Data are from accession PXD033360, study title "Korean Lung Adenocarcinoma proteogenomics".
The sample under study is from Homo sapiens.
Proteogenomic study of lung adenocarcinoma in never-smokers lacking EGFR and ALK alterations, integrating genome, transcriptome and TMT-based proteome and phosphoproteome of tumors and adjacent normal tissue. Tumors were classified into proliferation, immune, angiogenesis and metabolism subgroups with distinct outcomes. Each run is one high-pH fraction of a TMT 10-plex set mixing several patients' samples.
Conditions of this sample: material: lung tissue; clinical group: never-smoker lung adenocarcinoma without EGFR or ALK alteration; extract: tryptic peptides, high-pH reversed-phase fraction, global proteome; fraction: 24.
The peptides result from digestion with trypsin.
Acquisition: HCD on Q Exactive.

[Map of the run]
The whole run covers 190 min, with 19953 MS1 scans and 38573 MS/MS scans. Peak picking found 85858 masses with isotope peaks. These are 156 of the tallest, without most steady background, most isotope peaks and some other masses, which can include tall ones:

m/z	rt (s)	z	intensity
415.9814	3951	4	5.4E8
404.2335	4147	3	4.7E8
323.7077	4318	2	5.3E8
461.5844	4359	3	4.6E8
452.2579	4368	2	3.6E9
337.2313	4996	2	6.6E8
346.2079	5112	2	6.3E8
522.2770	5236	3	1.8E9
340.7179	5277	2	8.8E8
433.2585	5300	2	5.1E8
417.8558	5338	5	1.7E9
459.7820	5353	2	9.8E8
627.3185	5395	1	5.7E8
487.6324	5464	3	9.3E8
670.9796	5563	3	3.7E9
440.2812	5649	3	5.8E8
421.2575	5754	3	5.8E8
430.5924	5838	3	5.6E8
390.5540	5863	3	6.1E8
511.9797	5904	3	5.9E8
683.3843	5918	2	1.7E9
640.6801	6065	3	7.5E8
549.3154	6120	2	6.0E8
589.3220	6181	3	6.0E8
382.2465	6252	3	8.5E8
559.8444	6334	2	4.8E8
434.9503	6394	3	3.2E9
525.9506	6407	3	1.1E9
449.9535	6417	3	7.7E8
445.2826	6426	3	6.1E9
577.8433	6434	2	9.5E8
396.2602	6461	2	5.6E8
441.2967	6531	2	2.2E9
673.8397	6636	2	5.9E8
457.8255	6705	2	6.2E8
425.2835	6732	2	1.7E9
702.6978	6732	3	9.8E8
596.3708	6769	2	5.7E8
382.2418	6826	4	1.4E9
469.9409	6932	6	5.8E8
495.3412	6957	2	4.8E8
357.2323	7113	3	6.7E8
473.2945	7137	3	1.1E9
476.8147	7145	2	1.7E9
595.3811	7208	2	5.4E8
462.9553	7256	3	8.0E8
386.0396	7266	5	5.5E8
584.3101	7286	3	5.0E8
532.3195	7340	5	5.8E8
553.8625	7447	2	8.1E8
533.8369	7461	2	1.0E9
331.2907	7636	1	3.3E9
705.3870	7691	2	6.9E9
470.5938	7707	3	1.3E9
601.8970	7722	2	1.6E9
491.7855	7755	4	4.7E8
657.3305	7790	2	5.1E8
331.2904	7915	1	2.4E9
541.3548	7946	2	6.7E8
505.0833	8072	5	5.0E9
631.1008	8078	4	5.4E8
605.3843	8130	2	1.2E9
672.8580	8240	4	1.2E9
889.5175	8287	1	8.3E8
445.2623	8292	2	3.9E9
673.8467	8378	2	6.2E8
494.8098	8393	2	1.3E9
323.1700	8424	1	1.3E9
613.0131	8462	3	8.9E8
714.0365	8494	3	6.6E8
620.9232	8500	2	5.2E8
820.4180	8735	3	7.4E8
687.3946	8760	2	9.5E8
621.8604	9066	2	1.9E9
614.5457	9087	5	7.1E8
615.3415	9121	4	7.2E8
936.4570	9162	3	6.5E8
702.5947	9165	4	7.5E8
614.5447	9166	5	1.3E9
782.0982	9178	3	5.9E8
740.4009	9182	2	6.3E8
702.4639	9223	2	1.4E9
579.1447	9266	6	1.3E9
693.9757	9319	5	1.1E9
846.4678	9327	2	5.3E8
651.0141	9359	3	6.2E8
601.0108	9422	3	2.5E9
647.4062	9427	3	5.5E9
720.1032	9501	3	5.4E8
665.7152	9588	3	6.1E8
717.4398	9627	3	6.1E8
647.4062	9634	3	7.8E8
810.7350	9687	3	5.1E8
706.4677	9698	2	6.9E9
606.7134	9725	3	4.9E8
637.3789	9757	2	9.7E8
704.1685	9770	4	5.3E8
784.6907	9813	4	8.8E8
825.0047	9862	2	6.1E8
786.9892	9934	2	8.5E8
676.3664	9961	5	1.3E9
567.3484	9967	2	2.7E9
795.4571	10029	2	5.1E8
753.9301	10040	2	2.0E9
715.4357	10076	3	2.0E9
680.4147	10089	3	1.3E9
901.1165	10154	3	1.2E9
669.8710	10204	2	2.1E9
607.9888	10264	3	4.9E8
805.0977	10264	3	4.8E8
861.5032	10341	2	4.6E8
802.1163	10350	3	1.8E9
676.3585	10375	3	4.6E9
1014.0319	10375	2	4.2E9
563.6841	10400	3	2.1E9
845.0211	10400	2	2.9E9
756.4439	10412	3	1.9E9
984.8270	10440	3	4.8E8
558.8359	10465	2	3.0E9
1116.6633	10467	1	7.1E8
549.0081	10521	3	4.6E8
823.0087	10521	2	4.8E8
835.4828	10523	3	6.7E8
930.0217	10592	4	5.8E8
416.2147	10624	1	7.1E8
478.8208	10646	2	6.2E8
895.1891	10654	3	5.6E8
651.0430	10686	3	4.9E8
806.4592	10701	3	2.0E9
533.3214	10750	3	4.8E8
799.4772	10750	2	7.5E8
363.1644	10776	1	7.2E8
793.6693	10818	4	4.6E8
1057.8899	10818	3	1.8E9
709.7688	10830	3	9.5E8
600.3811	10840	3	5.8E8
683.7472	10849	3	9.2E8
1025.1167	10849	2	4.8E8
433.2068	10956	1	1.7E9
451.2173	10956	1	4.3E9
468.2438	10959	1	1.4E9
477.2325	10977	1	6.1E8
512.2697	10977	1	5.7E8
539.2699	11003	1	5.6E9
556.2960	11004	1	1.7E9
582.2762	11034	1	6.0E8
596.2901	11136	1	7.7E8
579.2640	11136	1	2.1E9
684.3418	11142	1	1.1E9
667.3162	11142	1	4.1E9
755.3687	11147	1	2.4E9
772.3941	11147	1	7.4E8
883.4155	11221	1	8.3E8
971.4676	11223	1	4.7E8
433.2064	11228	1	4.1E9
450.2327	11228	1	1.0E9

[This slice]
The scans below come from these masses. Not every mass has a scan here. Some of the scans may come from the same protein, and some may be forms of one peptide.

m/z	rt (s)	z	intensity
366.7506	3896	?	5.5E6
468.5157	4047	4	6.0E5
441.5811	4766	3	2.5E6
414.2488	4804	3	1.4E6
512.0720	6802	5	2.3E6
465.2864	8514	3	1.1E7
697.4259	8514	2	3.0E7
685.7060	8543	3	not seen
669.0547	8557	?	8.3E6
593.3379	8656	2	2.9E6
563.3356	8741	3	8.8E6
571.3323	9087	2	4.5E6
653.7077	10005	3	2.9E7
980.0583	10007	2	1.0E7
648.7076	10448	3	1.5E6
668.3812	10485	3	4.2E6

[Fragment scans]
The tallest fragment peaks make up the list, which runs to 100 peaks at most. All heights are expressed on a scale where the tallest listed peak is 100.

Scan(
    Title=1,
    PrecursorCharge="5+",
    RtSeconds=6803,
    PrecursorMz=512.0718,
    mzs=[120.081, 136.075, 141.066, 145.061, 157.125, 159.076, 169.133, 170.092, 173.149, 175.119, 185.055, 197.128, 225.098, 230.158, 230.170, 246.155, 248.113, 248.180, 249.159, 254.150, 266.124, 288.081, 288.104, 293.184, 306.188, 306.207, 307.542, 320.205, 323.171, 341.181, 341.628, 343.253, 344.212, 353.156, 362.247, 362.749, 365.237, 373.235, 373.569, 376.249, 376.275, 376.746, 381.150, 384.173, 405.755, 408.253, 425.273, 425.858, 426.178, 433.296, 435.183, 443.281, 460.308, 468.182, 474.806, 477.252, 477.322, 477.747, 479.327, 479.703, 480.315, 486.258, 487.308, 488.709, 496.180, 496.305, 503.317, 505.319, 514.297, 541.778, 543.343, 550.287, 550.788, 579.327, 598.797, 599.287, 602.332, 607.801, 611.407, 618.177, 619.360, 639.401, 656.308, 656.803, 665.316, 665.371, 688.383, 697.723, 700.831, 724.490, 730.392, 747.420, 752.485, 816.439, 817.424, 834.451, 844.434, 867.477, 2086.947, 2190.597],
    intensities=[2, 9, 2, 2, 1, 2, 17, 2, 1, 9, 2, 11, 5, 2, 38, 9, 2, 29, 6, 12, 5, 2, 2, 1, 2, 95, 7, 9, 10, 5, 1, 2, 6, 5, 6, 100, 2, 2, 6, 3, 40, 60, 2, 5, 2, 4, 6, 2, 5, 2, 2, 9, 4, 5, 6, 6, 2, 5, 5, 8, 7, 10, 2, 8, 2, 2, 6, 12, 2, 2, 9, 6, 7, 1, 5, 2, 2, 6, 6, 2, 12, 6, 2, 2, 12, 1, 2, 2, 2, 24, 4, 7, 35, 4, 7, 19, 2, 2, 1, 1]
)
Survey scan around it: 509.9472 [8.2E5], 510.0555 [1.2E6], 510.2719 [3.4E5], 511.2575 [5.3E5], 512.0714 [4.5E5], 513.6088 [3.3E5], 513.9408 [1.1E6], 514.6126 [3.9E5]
Rank 1: [TMT6plex]-NVM[Oxidation]LLPVGSADDGAHSQNEK[TMT6plex]
P(correct): 0.90
Peaks accounted for: [(376.275, "y1 +K[TMT6plex]"), (505.319, "y2 +E"), (619.360, "y3 +N"), (747.420, "y4 +Q"), (834.451, "y5 +S"), (486.258, "y6^2 +H"), (550.287, "y8^2 +GA"), (607.801, "y9^2 +D"), (665.316, "y10^2 +D"), (700.831, "y11^2 +A"), (344.212, "b1 +[TMT6plex]-N"), (443.281, "b2 +V"), (487.308, "y2-18"), (602.332, "y3-17"), (730.392, "y4-17"), (816.439, "y5-18"), (817.424, "y5-17"), (477.252, "y6-18^2"), (477.747, "y6-17^2"), (541.778, "y8-17^2"), (598.797, "y9-18^2"), (599.287, "y9-17^2"), (656.308, "y10-18^2"), (656.803, "y10-17^2"), (425.273, "b2-18"), (639.401, "b4-64"), (752.485, "b5-64"), (254.150, "internal PVG"), (266.124, "internal GAH"), (288.081, "internal DDG"), (341.181, "internal PVGS"), (353.156, "internal HSQ"), (381.150, "internal DGAH"), (230.170, "tag ion"), (550.788, "y8^2+i")]

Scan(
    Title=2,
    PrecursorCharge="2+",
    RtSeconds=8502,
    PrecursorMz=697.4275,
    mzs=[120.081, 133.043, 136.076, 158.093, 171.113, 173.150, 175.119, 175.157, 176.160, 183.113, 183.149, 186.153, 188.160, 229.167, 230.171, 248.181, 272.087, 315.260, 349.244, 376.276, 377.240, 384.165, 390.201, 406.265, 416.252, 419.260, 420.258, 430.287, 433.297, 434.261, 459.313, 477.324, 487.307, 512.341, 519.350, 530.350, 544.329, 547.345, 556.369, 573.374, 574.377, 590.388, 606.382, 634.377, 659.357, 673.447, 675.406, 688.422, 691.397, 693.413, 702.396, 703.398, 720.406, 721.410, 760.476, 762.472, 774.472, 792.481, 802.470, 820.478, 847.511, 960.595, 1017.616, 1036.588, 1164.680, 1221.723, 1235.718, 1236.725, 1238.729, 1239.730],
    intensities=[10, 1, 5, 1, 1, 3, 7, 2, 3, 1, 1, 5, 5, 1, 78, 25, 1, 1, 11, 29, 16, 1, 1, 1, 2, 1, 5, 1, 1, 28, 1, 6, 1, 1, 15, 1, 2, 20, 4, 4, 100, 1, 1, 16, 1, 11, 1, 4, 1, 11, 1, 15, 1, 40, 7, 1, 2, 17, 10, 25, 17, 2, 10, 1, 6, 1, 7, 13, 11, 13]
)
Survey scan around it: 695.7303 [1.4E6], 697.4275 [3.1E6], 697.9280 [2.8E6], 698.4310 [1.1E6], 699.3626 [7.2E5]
Rank 1: [TMT6plex]-FGISSVPTK[TMT6plex]
P(correct): 0.99
Peaks accounted for: [(376.276, "y1 +K[TMT6plex]"), (477.324, "y2 +T"), (574.377, "y3 +P"), (673.447, "y4 +V"), (760.476, "y5 +S"), (847.511, "y6 +S"), (960.595, "y7 +I"), (1017.616, "y8 +G"), (377.240, "b1 +[TMT6plex]-F"), (434.261, "b2 +G"), (547.345, "b3 +I"), (634.377, "b4 +S"), (721.410, "b5 +S"), (820.478, "b6 +V"), (459.313, "y2-18"), (556.369, "y3-18"), (416.252, "b2-18"), (703.398, "b5-18"), (802.470, "b6-18"), (349.244, "a1"), (406.265, "a2"), (519.350, "a3"), (606.382, "a4"), (693.413, "a5"), (792.481, "a6"), (688.422, "prec-18^2"), (171.113, "internal GI"), (120.081, "imm F"), (230.171, "tag ion")]

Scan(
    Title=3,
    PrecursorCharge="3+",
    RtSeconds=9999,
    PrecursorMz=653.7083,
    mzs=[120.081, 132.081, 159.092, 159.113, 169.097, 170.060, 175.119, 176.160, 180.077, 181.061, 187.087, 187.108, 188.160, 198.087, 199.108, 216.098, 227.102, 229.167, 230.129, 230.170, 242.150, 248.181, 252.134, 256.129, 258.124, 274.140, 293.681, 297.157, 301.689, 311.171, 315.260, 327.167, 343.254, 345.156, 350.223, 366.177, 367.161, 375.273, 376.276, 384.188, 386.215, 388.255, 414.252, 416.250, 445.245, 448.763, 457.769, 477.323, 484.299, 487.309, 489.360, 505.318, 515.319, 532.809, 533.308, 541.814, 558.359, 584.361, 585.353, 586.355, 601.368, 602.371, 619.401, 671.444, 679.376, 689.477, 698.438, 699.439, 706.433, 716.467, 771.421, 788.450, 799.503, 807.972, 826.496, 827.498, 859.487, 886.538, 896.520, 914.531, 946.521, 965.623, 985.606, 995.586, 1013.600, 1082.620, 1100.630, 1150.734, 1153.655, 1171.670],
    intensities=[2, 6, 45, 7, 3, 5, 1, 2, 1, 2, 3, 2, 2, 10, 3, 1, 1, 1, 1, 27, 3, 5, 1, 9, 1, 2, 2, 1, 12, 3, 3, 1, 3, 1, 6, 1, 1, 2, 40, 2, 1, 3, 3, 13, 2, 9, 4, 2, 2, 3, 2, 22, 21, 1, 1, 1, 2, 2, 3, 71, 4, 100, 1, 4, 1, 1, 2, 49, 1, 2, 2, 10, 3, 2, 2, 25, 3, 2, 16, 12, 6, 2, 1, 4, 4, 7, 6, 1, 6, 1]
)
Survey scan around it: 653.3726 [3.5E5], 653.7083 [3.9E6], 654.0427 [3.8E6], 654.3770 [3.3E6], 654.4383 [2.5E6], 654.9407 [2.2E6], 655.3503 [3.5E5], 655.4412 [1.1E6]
Rank 1: [TMT6plex]-WVAIQSVSAWPEK[TMT6plex]
P(correct): 0.99
Peaks accounted for: [(376.276, "y1 +K[TMT6plex]"), (505.318, "y2 +E"), (602.371, "y3 +P"), (301.689, "y3^2"), (788.450, "y4 +W"), (859.487, "y5 +A"), (946.521, "y6 +S"), (416.250, "b1 +[TMT6plex]-W"), (515.319, "b2 +V"), (586.355, "b3 +A"), (699.439, "b4 +I"), (827.498, "b5 +Q"), (914.531, "b6 +S"), (1013.600, "b7 +V"), (1100.630, "b8 +S"), (1171.670, "b9 +A"), (487.309, "y2-18"), (584.361, "y3-18"), (771.421, "y4-17"), (386.215, "y4-17^2"), (896.520, "b6-18"), (995.586, "b7-18"), (1082.620, "b8-18"), (1153.655, "b9-18"), (388.255, "a1"), (558.359, "a3"), (671.444, "a4"), (799.503, "a5"), (886.538, "a6"), (985.606, "a7"), (159.113, "internal SV-28"), (169.097, "internal SV-18"), (187.108, "internal SV"), (198.087, "internal QS-18"), (199.108, "internal PE-28"), (216.098, "internal QS"), (227.102, "internal PE"), (230.129, "internal AW-28"), (242.150, "internal IQ"), (256.129, "internal SVS-18"), (258.124, "internal AW"), (274.140, "internal SVS"), (345.156, "internal SAW"), (159.092, "imm W"), (230.170, "tag ion")]
Looks chimeric with: [TMT6plex]-IYISLLK[TMT6plex] [z=2] - y2 489.360, b3 619.401, y4 689.477, b4 706.433, y6 965.623

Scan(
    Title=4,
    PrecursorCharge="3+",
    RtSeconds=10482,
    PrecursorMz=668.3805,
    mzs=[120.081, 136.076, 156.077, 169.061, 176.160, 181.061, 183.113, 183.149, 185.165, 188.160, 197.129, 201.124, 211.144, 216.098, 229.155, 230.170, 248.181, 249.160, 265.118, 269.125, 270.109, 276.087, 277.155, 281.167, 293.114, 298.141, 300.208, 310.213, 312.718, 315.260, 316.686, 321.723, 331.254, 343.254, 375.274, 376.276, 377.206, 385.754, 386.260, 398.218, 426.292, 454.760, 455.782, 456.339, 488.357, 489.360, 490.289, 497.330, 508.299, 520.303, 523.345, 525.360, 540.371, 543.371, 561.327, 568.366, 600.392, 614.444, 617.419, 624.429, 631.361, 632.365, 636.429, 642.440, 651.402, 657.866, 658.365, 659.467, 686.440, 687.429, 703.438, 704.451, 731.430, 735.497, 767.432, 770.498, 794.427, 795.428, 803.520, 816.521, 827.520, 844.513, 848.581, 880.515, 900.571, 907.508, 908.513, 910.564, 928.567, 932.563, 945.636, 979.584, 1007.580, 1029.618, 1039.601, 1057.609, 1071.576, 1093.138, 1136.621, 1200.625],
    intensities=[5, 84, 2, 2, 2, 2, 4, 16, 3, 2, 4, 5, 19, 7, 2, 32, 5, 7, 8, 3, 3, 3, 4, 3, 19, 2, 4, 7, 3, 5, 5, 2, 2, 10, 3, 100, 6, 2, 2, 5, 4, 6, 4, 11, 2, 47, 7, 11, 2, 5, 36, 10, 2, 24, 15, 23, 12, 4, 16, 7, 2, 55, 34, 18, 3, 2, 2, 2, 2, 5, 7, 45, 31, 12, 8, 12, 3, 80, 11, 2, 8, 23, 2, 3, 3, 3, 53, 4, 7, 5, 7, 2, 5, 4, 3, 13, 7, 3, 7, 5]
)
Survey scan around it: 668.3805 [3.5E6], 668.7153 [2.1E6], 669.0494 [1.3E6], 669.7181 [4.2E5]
Rank 1: [TMT6plex]-M[Oxidation]LAAYLYEVSQLK[TMT6plex]
P(correct): 0.99
Peaks accounted for: [(376.276, "y1 +K[TMT6plex]"), (489.360, "y2 +L"), (617.419, "y3 +Q"), (704.451, "y4 +S"), (803.520, "y5 +V"), (932.563, "y6 +E"), (377.206, "b1 +[TMT6plex]-M[Oxidation]"), (490.289, "b2 +L"), (561.327, "b3 +A"), (632.365, "b4 +A"), (795.428, "b5 +Y"), (908.513, "b6 +L"), (1071.576, "b7 +Y"), (1200.625, "b8 +E"), (600.392, "y3-17"), (686.440, "y4-18"), (687.429, "y4-17"), (426.292, "b2-64"), (497.330, "b3-64"), (568.366, "b4-64"), (731.430, "b5-64"), (844.513, "b6-64"), (1007.580, "b7-64"), (1136.621, "b8-64"), (767.432, "a5"), (880.515, "a6"), (216.098, "internal SQ"), (249.160, "internal YL-28"), (265.118, "internal YE-28"), (277.155, "internal YL"), (293.114, "internal YE"), (136.076, "imm Y"), (230.170, "tag ion")]

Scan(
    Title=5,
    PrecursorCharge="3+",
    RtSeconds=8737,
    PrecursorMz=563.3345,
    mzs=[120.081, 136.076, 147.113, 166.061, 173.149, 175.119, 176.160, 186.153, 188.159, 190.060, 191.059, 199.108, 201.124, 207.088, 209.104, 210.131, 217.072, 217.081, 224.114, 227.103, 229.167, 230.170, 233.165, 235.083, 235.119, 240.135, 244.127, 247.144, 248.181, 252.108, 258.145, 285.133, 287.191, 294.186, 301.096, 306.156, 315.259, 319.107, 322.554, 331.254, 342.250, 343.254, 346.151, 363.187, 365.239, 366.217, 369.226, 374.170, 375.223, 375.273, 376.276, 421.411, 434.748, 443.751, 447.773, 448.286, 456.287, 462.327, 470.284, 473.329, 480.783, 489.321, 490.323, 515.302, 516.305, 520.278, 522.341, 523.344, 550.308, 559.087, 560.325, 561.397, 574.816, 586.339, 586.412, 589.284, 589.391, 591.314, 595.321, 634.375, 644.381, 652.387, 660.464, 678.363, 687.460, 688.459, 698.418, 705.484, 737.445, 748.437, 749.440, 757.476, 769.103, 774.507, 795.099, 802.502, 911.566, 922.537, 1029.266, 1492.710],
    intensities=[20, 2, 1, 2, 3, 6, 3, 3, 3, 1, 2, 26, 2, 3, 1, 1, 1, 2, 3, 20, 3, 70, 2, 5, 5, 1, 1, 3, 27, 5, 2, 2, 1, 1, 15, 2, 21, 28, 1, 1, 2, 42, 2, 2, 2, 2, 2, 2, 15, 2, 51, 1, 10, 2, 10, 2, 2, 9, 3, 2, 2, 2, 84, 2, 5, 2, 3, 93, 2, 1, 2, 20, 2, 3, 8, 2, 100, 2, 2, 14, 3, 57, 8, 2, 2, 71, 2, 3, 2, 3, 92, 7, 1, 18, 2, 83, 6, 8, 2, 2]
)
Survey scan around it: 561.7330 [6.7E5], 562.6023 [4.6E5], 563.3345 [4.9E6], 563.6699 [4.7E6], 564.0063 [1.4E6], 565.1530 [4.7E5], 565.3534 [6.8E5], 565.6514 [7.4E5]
Rank 1: [TMT6plex]-LFVVNHPEFK[TMT6plex]
P(correct): 0.99
Peaks accounted for: [(376.276, "y1 +K[TMT6plex]"), (523.344, "y2 +F"), (652.387, "y3 +E"), (749.440, "y4 +P"), (375.223, "y4^2"), (443.751, "y5^2 +H"), (550.308, "y7^2 +VN"), (343.254, "b1 +[TMT6plex]-L"), (490.323, "b2 +F"), (589.391, "b3 +V"), (688.459, "b4 +V"), (802.502, "b5 +N"), (470.284, "b6^2 +H"), (634.375, "y3-18"), (366.217, "y4-18^2"), (434.748, "y5-18^2"), (922.537, "b6-17"), (574.816, "b8-17^2"), (315.259, "a1"), (462.327, "a2"), (561.397, "a3"), (660.464, "a4"), (774.507, "a5"), (199.108, "internal PE-28"), (224.114, "internal NH-28"), (227.103, "internal PE"), (235.119, "internal HP"), (247.144, "internal FV"), (252.108, "internal NH"), (374.170, "internal PEF"), (120.081, "imm F"), (230.170, "tag ion")]

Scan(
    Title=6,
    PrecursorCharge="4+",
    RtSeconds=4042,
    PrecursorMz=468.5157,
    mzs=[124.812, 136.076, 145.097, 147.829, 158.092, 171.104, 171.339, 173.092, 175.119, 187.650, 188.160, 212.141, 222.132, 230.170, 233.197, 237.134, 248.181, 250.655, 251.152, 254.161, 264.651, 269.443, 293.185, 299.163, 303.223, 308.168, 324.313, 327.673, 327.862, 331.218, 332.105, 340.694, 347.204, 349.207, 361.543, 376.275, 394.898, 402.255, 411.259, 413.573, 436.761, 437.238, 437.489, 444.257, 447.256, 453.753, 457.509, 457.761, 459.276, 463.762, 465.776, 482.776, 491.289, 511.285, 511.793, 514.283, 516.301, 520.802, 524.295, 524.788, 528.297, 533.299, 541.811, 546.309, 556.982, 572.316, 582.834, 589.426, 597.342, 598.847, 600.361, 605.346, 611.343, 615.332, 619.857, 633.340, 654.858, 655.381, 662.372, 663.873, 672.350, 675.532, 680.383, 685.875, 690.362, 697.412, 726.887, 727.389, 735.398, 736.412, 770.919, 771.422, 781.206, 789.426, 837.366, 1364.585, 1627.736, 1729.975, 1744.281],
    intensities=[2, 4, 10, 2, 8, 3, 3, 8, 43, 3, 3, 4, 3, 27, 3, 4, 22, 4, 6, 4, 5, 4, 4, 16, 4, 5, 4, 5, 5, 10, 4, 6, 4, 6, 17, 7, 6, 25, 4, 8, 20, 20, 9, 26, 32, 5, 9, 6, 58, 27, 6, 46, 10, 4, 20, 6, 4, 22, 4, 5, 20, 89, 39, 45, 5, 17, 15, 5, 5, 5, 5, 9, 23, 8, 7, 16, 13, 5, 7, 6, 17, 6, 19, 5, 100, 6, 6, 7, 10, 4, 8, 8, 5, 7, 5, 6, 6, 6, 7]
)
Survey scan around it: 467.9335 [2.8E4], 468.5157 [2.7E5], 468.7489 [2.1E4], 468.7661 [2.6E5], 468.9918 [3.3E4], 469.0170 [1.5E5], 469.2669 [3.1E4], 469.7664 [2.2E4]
Rank 1: [TMT6plex]-TAGSSGVTAGRPRPTAR
P(correct): 0.99
Peaks accounted for: [(175.119, "y1 +R"), (347.204, "y3 +TA"), (444.257, "y4 +P"), (600.361, "y5 +R"), (697.412, "y6 +P"), (349.207, "y6^2"), (491.289, "y9^2 +AGR"), (327.862, "y9^3"), (541.811, "y10^2 +T"), (361.543, "y10^3"), (619.857, "y12^2 +GV"), (413.573, "y12^3"), (735.398, "y15^2 +GSS"), (770.919, "y16^2 +A"), (514.283, "y16^3"), (331.218, "b1 +[TMT6plex]-T"), (402.255, "b2 +A"), (459.276, "b3 +G"), (546.309, "b4 +S"), (633.340, "b5 +S"), (690.362, "b6 +G"), (789.426, "b7 +V"), (158.092, "y1-17"), (680.383, "y6-17"), (340.694, "y6-17^2"), (447.256, "y8-17^2"), (482.776, "y9-17^2"), (533.299, "y10-17^2"), (582.834, "y11-17^2"), (611.343, "y12-17^2"), (654.858, "y13-17^2"), (726.887, "y15-17^2"), (528.297, "b4-18"), (615.332, "b5-18"), (672.350, "b6-18"), (771.422, "b7-18"), (303.223, "a1"), (605.346, "a5"), (662.372, "a6"), (145.097, "internal TA-28"), (173.092, "internal TA"), (254.161, "internal RP"), (230.170, "tag ion"), (727.389, "y15-17^2+i")]

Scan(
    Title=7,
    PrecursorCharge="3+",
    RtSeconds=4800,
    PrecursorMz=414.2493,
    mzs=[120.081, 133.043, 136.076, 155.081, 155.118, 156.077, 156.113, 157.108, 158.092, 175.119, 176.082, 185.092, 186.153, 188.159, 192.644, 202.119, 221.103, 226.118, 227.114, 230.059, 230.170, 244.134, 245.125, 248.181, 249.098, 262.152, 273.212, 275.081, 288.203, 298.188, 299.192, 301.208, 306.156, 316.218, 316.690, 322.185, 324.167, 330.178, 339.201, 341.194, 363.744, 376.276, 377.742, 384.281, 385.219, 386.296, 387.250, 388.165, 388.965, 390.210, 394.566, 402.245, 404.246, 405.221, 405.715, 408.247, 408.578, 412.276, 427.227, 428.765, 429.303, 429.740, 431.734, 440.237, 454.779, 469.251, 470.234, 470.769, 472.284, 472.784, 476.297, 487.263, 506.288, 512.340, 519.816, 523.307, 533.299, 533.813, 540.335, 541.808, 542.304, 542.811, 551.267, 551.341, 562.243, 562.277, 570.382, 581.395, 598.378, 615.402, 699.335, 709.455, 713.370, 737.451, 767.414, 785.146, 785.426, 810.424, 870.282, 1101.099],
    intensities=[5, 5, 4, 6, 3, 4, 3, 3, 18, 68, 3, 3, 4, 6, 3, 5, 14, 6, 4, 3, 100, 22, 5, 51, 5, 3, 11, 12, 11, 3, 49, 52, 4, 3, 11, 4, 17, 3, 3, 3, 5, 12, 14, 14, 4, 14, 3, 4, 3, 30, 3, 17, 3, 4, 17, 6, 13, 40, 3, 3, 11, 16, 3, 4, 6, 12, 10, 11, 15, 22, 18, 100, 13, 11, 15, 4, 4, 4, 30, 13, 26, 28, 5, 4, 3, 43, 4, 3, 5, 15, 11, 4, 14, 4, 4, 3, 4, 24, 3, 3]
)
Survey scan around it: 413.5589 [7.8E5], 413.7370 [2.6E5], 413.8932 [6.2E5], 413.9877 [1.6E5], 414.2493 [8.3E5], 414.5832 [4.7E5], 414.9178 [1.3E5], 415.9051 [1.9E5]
Rank 1: [TMT6plex]-ALPSRPGASR
P(correct): 0.95
Peaks accounted for: [(175.119, "y1 +R"), (262.152, "y2 +S"), (390.210, "y4 +GA"), (487.263, "y5 +P"), (244.134, "y5^2"), (322.185, "y6^2 +R"), (470.769, "y9^2 +LPS"), (301.208, "b1 +[TMT6plex]-A"), (598.378, "b4 +LPS"), (377.742, "b5^2 +R"), (454.779, "b7^2 +PG"), (533.813, "b9^2 +AS"), (157.108, "y1-18"), (158.092, "y1-17"), (245.125, "y2-17"), (469.251, "y5-18"), (470.234, "y5-17"), (713.370, "y7-17"), (810.424, "y8-17"), (405.221, "y8-18^2"), (405.715, "y8-17^2"), (737.451, "b5-17"), (273.212, "a1"), (386.296, "a2"), (570.382, "a4"), (408.247, "prec-18^3"), (226.118, "internal PGA"), (341.194, "internal PSR"), (230.170, "tag ion")]

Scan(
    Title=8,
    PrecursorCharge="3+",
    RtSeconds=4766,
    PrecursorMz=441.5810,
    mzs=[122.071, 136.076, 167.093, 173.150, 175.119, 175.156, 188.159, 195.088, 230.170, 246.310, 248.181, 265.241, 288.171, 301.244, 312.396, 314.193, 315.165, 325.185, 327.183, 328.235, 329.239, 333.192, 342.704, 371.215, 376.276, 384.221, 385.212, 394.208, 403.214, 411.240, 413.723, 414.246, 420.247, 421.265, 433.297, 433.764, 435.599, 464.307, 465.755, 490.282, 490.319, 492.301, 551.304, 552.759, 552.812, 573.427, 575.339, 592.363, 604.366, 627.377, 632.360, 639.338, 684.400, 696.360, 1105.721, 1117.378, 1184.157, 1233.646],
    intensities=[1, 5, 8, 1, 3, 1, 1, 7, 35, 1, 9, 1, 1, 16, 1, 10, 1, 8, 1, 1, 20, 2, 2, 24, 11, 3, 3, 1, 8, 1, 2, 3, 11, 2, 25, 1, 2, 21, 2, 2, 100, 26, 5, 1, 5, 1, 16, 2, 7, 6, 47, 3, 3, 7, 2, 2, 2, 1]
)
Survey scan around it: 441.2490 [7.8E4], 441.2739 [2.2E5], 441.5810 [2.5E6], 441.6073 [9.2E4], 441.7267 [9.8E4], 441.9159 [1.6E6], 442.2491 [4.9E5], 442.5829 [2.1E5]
Rank 1: [TMT6plex]-VYM[Oxidation]GHGGK[TMT6plex]
P(correct): 0.99
Peaks accounted for: [(376.276, "y1 +K[TMT6plex]"), (433.297, "y2 +G"), (490.319, "y3 +G"), (627.377, "y4 +H"), (314.193, "y4^2"), (684.400, "y5 +G"), (342.704, "y5^2"), (329.239, "b1 +[TMT6plex]-V"), (492.301, "b2 +Y"), (639.338, "b3 +M[Oxidation]"), (696.360, "b4 +G"), (575.339, "b3-64"), (632.360, "b4-64"), (301.244, "a1"), (464.307, "a2"), (420.247, "prec-64^3"), (167.093, "internal GH-28"), (195.088, "internal GH"), (136.076, "imm Y"), (230.170, "tag ion")]

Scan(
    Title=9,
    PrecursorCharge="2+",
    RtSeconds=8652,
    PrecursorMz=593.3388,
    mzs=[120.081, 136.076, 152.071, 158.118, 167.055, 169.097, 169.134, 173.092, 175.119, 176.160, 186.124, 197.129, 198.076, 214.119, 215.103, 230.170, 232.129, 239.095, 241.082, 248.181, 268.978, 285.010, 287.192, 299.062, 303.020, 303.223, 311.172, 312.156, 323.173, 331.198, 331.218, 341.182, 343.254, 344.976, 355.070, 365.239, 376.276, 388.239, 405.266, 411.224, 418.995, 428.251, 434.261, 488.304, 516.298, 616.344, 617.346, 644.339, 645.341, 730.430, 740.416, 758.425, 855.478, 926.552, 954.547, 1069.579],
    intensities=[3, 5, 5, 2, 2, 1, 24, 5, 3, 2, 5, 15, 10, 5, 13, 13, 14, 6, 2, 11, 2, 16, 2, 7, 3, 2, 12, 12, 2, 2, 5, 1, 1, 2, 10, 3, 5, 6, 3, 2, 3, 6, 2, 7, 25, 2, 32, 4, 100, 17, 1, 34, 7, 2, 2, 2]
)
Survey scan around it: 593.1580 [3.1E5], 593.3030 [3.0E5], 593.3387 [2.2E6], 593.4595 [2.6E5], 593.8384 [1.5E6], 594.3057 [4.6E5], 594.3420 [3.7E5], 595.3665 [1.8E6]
Rank 1: [TMT6plex]-TGQEIPVNV
P(correct): 0.99
Peaks accounted for: [(232.129, "y2 +NV"), (331.198, "y3 +V"), (428.251, "y4 +P"), (331.218, "b1 +[TMT6plex]-T"), (388.239, "b2 +G"), (516.298, "b3 +Q"), (645.341, "b4 +E"), (758.425, "b5 +I"), (855.478, "b6 +P"), (954.547, "b7 +V"), (214.119, "y2-18"), (215.103, "y2-17"), (411.224, "y4-17"), (740.416, "b5-18"), (303.223, "a1"), (488.304, "a3"), (617.346, "a4"), (730.430, "a5"), (926.552, "a7"), (169.134, "internal PV-28"), (197.129, "internal PV"), (311.172, "internal PVN"), (230.170, "tag ion")]

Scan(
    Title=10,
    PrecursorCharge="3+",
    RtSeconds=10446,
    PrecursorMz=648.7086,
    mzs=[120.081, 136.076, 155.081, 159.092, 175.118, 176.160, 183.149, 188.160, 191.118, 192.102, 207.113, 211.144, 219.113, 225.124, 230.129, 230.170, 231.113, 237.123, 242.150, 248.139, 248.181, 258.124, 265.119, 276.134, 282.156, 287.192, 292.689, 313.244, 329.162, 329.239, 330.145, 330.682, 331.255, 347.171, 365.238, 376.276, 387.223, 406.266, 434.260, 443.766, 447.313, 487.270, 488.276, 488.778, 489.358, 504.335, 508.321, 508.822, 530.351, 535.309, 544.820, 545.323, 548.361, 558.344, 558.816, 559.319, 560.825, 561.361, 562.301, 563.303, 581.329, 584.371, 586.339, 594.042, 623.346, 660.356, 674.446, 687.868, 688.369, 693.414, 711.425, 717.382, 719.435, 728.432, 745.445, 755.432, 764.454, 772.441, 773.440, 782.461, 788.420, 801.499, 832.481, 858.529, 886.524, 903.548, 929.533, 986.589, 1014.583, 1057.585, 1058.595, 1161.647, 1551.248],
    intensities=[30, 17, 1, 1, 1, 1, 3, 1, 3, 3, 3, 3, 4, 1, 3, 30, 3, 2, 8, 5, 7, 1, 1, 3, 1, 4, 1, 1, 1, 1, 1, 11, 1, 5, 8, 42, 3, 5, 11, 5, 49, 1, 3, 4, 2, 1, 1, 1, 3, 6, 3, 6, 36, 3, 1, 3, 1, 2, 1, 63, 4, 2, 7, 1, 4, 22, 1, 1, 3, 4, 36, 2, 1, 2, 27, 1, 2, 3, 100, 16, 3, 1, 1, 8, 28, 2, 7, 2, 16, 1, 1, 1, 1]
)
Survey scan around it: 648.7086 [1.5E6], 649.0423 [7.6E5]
Rank 1: [TMT6plex]-GFEPLIQFAYTAK[TMT6plex] picked at isotope +1
P(correct): 0.99
Peaks accounted for: [(376.276, "y1 +K[TMT6plex]"), (447.313, "y2 +A"), (548.361, "y3 +T"), (711.425, "y4 +Y"), (782.461, "y5 +A"), (929.533, "y6 +F"), (1057.585, "y7 +Q"), (755.432, "y11^2"), (287.192, "b1 +[TMT6plex]-G"), (434.260, "b2 +F"), (563.303, "b3 +E"), (660.356, "b4 +P"), (773.440, "b5 +L"), (886.524, "b6 +I"), (1014.583, "b7 +Q"), (1161.647, "b8 +F"), (530.351, "y3-18"), (693.414, "y4-18"), (764.454, "y5-18"), (406.266, "a2"), (535.309, "a3"), (745.445, "a5"), (858.529, "a6"), (986.589, "a7"), (183.149, "internal PL-28"), (191.118, "internal FA-28"), (211.144, "internal PL"), (219.113, "internal FA"), (237.123, "internal YT-28"), (242.150, "internal IQ"), (248.139, "internal QF-28"), (265.119, "internal YT"), (276.134, "internal QF"), (347.171, "internal QFA"), (120.081, "imm F"), (136.076, "imm Y"), (230.170, "tag ion"), (1058.595, "y7+i")]

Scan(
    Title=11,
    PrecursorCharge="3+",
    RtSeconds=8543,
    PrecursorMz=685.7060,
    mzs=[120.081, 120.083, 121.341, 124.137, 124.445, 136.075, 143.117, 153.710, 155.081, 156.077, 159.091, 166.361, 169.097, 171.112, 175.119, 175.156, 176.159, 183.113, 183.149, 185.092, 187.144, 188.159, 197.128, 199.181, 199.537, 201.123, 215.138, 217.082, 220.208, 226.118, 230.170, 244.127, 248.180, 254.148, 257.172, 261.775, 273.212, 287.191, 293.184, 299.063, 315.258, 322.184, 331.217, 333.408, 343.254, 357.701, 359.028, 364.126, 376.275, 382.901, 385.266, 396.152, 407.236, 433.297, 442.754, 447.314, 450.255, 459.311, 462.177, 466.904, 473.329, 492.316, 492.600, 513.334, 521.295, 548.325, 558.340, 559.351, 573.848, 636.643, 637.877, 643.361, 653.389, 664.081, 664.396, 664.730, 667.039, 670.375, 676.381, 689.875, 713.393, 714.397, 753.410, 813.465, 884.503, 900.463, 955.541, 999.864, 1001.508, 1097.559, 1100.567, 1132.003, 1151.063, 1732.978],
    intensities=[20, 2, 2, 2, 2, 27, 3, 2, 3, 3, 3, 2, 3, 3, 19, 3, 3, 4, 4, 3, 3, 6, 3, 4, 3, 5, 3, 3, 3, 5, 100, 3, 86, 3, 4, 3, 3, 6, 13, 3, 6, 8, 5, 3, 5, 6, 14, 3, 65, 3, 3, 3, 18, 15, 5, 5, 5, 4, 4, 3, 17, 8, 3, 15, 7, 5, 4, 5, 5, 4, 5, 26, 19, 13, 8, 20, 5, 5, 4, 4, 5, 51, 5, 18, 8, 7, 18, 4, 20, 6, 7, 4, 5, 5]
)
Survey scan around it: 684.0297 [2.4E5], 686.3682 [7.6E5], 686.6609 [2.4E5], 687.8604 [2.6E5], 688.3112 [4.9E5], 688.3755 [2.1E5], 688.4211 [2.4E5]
Rank 1: [TMT6plex]-GINEAVAAVTEEEHK[TMT6plex]
P(correct): 0.99
Peaks accounted for: [(376.275, "y1 +K[TMT6plex]"), (513.334, "y2 +H"), (257.172, "y2^2"), (900.463, "y5 +EEE"), (1001.508, "y6 +T"), (1100.567, "y7 +V"), (287.191, "b1 +[TMT6plex]-G"), (643.361, "b4 +INE"), (714.397, "b5 +A"), (813.465, "b6 +V"), (884.503, "b7 +A"), (955.541, "b8 +A"), (753.410, "y4-18"), (396.152, "internal EEH"), (230.170, "tag ion")]

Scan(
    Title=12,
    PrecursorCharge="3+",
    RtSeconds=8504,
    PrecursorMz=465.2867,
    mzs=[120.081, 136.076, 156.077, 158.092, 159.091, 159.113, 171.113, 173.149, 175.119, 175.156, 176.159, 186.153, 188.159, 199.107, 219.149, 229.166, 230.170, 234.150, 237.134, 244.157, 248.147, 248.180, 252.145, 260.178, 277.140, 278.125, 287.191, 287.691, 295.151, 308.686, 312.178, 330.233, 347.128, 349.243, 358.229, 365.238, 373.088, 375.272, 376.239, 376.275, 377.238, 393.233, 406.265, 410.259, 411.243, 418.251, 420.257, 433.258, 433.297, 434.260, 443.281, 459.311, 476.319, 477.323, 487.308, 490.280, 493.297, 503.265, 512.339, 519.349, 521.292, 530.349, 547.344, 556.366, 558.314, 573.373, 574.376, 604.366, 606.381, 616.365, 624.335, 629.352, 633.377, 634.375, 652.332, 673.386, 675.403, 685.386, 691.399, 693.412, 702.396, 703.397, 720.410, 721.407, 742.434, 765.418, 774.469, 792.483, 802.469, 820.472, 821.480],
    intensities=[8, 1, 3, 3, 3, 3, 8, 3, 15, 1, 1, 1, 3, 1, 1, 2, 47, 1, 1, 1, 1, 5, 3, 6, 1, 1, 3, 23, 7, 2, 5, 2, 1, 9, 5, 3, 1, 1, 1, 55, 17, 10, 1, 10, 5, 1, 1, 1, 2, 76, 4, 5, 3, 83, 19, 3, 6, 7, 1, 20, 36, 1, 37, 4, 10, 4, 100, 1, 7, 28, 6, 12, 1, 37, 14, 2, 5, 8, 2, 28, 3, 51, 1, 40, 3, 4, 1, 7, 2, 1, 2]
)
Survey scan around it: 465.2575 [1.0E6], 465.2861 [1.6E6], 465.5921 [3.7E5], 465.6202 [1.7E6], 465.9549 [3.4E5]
The same neutral mass as scan 2, in a different charge state and at about the same time. Shared peaks include that scan's b2, b3, b4, b5, b6, y1, y2 and y3.
Rank 1: [TMT6plex]-FGISSVPTK[TMT6plex]
P(correct): 0.99
Peaks accounted for: [(376.275, "y1 +K[TMT6plex]"), (477.323, "y2 +T"), (574.376, "y3 +P"), (287.691, "y3^2"), (377.238, "b1 +[TMT6plex]-F"), (434.260, "b2 +G"), (547.344, "b3 +I"), (634.375, "b4 +S"), (721.407, "b5 +S"), (820.472, "b6 +V"), (459.311, "y2-18"), (556.366, "y3-18"), (616.365, "b4-18"), (703.397, "b5-18"), (802.469, "b6-18"), (349.243, "a1"), (406.265, "a2"), (519.349, "a3"), (606.381, "a4"), (693.412, "a5"), (792.483, "a6"), (171.113, "internal GI"), (199.107, "internal PT"), (120.081, "imm F"), (230.170, "tag ion")]

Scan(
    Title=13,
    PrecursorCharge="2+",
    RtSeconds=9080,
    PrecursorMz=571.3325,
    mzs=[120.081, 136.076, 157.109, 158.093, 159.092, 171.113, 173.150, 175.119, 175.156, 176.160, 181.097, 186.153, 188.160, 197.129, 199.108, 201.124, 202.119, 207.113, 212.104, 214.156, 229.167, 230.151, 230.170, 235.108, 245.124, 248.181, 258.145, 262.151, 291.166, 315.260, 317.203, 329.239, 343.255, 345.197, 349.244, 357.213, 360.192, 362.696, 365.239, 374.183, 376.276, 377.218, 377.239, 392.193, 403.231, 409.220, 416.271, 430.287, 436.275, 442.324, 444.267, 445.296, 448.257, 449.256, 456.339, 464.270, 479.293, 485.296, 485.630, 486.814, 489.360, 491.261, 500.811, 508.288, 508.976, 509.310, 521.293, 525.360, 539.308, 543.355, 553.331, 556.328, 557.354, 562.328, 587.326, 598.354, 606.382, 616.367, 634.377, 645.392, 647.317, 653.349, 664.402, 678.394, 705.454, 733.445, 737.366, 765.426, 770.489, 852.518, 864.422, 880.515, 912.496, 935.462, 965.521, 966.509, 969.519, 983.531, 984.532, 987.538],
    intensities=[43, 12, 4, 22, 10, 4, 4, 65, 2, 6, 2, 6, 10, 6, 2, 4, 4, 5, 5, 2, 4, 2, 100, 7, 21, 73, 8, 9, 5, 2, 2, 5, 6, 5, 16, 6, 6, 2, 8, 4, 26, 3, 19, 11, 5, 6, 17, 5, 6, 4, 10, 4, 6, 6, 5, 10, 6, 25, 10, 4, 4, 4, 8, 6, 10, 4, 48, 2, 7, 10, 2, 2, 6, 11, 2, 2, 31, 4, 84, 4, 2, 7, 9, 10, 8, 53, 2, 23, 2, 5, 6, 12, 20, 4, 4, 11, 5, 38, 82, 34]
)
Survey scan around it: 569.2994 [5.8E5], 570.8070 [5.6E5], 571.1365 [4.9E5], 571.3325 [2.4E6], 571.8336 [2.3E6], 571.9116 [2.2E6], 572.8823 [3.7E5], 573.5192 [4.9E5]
Rank 1: [TMT6plex]-FSGIVFSR
P(correct): 0.99
Peaks accounted for: [(175.119, "y1 +R"), (262.151, "y2 +S"), (409.220, "y3 +F"), (508.288, "y4 +V"), (678.394, "y6 +GI"), (765.426, "y7 +S"), (377.239, "b1 +[TMT6plex]-F"), (464.270, "b2 +S"), (521.293, "b3 +G"), (634.377, "b4 +I"), (733.445, "b5 +V"), (880.515, "b6 +F"), (157.109, "y1-18"), (158.093, "y1-17"), (245.124, "y2-17"), (392.193, "y3-17"), (491.261, "y4-17"), (616.367, "b4-18"), (349.244, "a1"), (436.275, "a2"), (606.382, "a4"), (705.454, "a5"), (852.518, "a6"), (562.328, "prec-18^2"), (258.145, "internal SGI"), (357.213, "internal SGIV"), (120.081, "imm F"), (230.170, "tag ion")]

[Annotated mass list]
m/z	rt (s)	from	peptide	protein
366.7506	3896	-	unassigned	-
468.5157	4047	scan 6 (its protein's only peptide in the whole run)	[TMT6plex]-TAGSSGVTAGRPRPTAR	LOX (rests on one peptide)
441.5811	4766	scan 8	[TMT6plex]-VYM[Oxidation]GHGGK[TMT6plex]	CNDP2
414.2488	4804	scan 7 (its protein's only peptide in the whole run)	[TMT6plex]-ALPSRPGASR	ZSWIM8 (rests on one peptide)
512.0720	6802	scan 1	[TMT6plex]-NVM[Oxidation]LLPVGSADDGAHSQNEK[TMT6plex]	CNDP2
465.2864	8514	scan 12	[TMT6plex]-FGISSVPTK[TMT6plex]	SARNP
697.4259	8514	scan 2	[TMT6plex]-FGISSVPTK[TMT6plex]	SARNP
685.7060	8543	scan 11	[TMT6plex]-GINEAVAAVTEEEHK[TMT6plex]	CNDP2
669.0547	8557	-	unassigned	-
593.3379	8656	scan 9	[TMT6plex]-TGQEIPVNV	CNDP2
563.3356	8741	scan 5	[TMT6plex]-LFVVNHPEFK[TMT6plex]	PON2
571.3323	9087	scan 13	[TMT6plex]-FSGIVFSR	AACS
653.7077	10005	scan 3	[TMT6plex]-WVAIQSVSAWPEK[TMT6plex]	CNDP2
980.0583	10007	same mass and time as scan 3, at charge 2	[TMT6plex]-WVAIQSVSAWPEK[TMT6plex]	CNDP2
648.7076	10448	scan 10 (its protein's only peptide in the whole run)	[TMT6plex]-GFEPLIQFAYTAK[TMT6plex] picked at isotope +1	BACH1 (rests on one peptide)
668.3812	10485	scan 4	[TMT6plex]-M[Oxidation]LAAYLYEVSQLK[TMT6plex]	CNDP2

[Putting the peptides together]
- Scans 1, 3, 4, 8, 9 and 11: 6 peptides of Cytosolic non-specific dipeptidase (CNDP2, Q96KP4). These scans cover residues 25-37, 150-158, 261-275, 376-383, 431-450 and 462-474 of its 475 residues.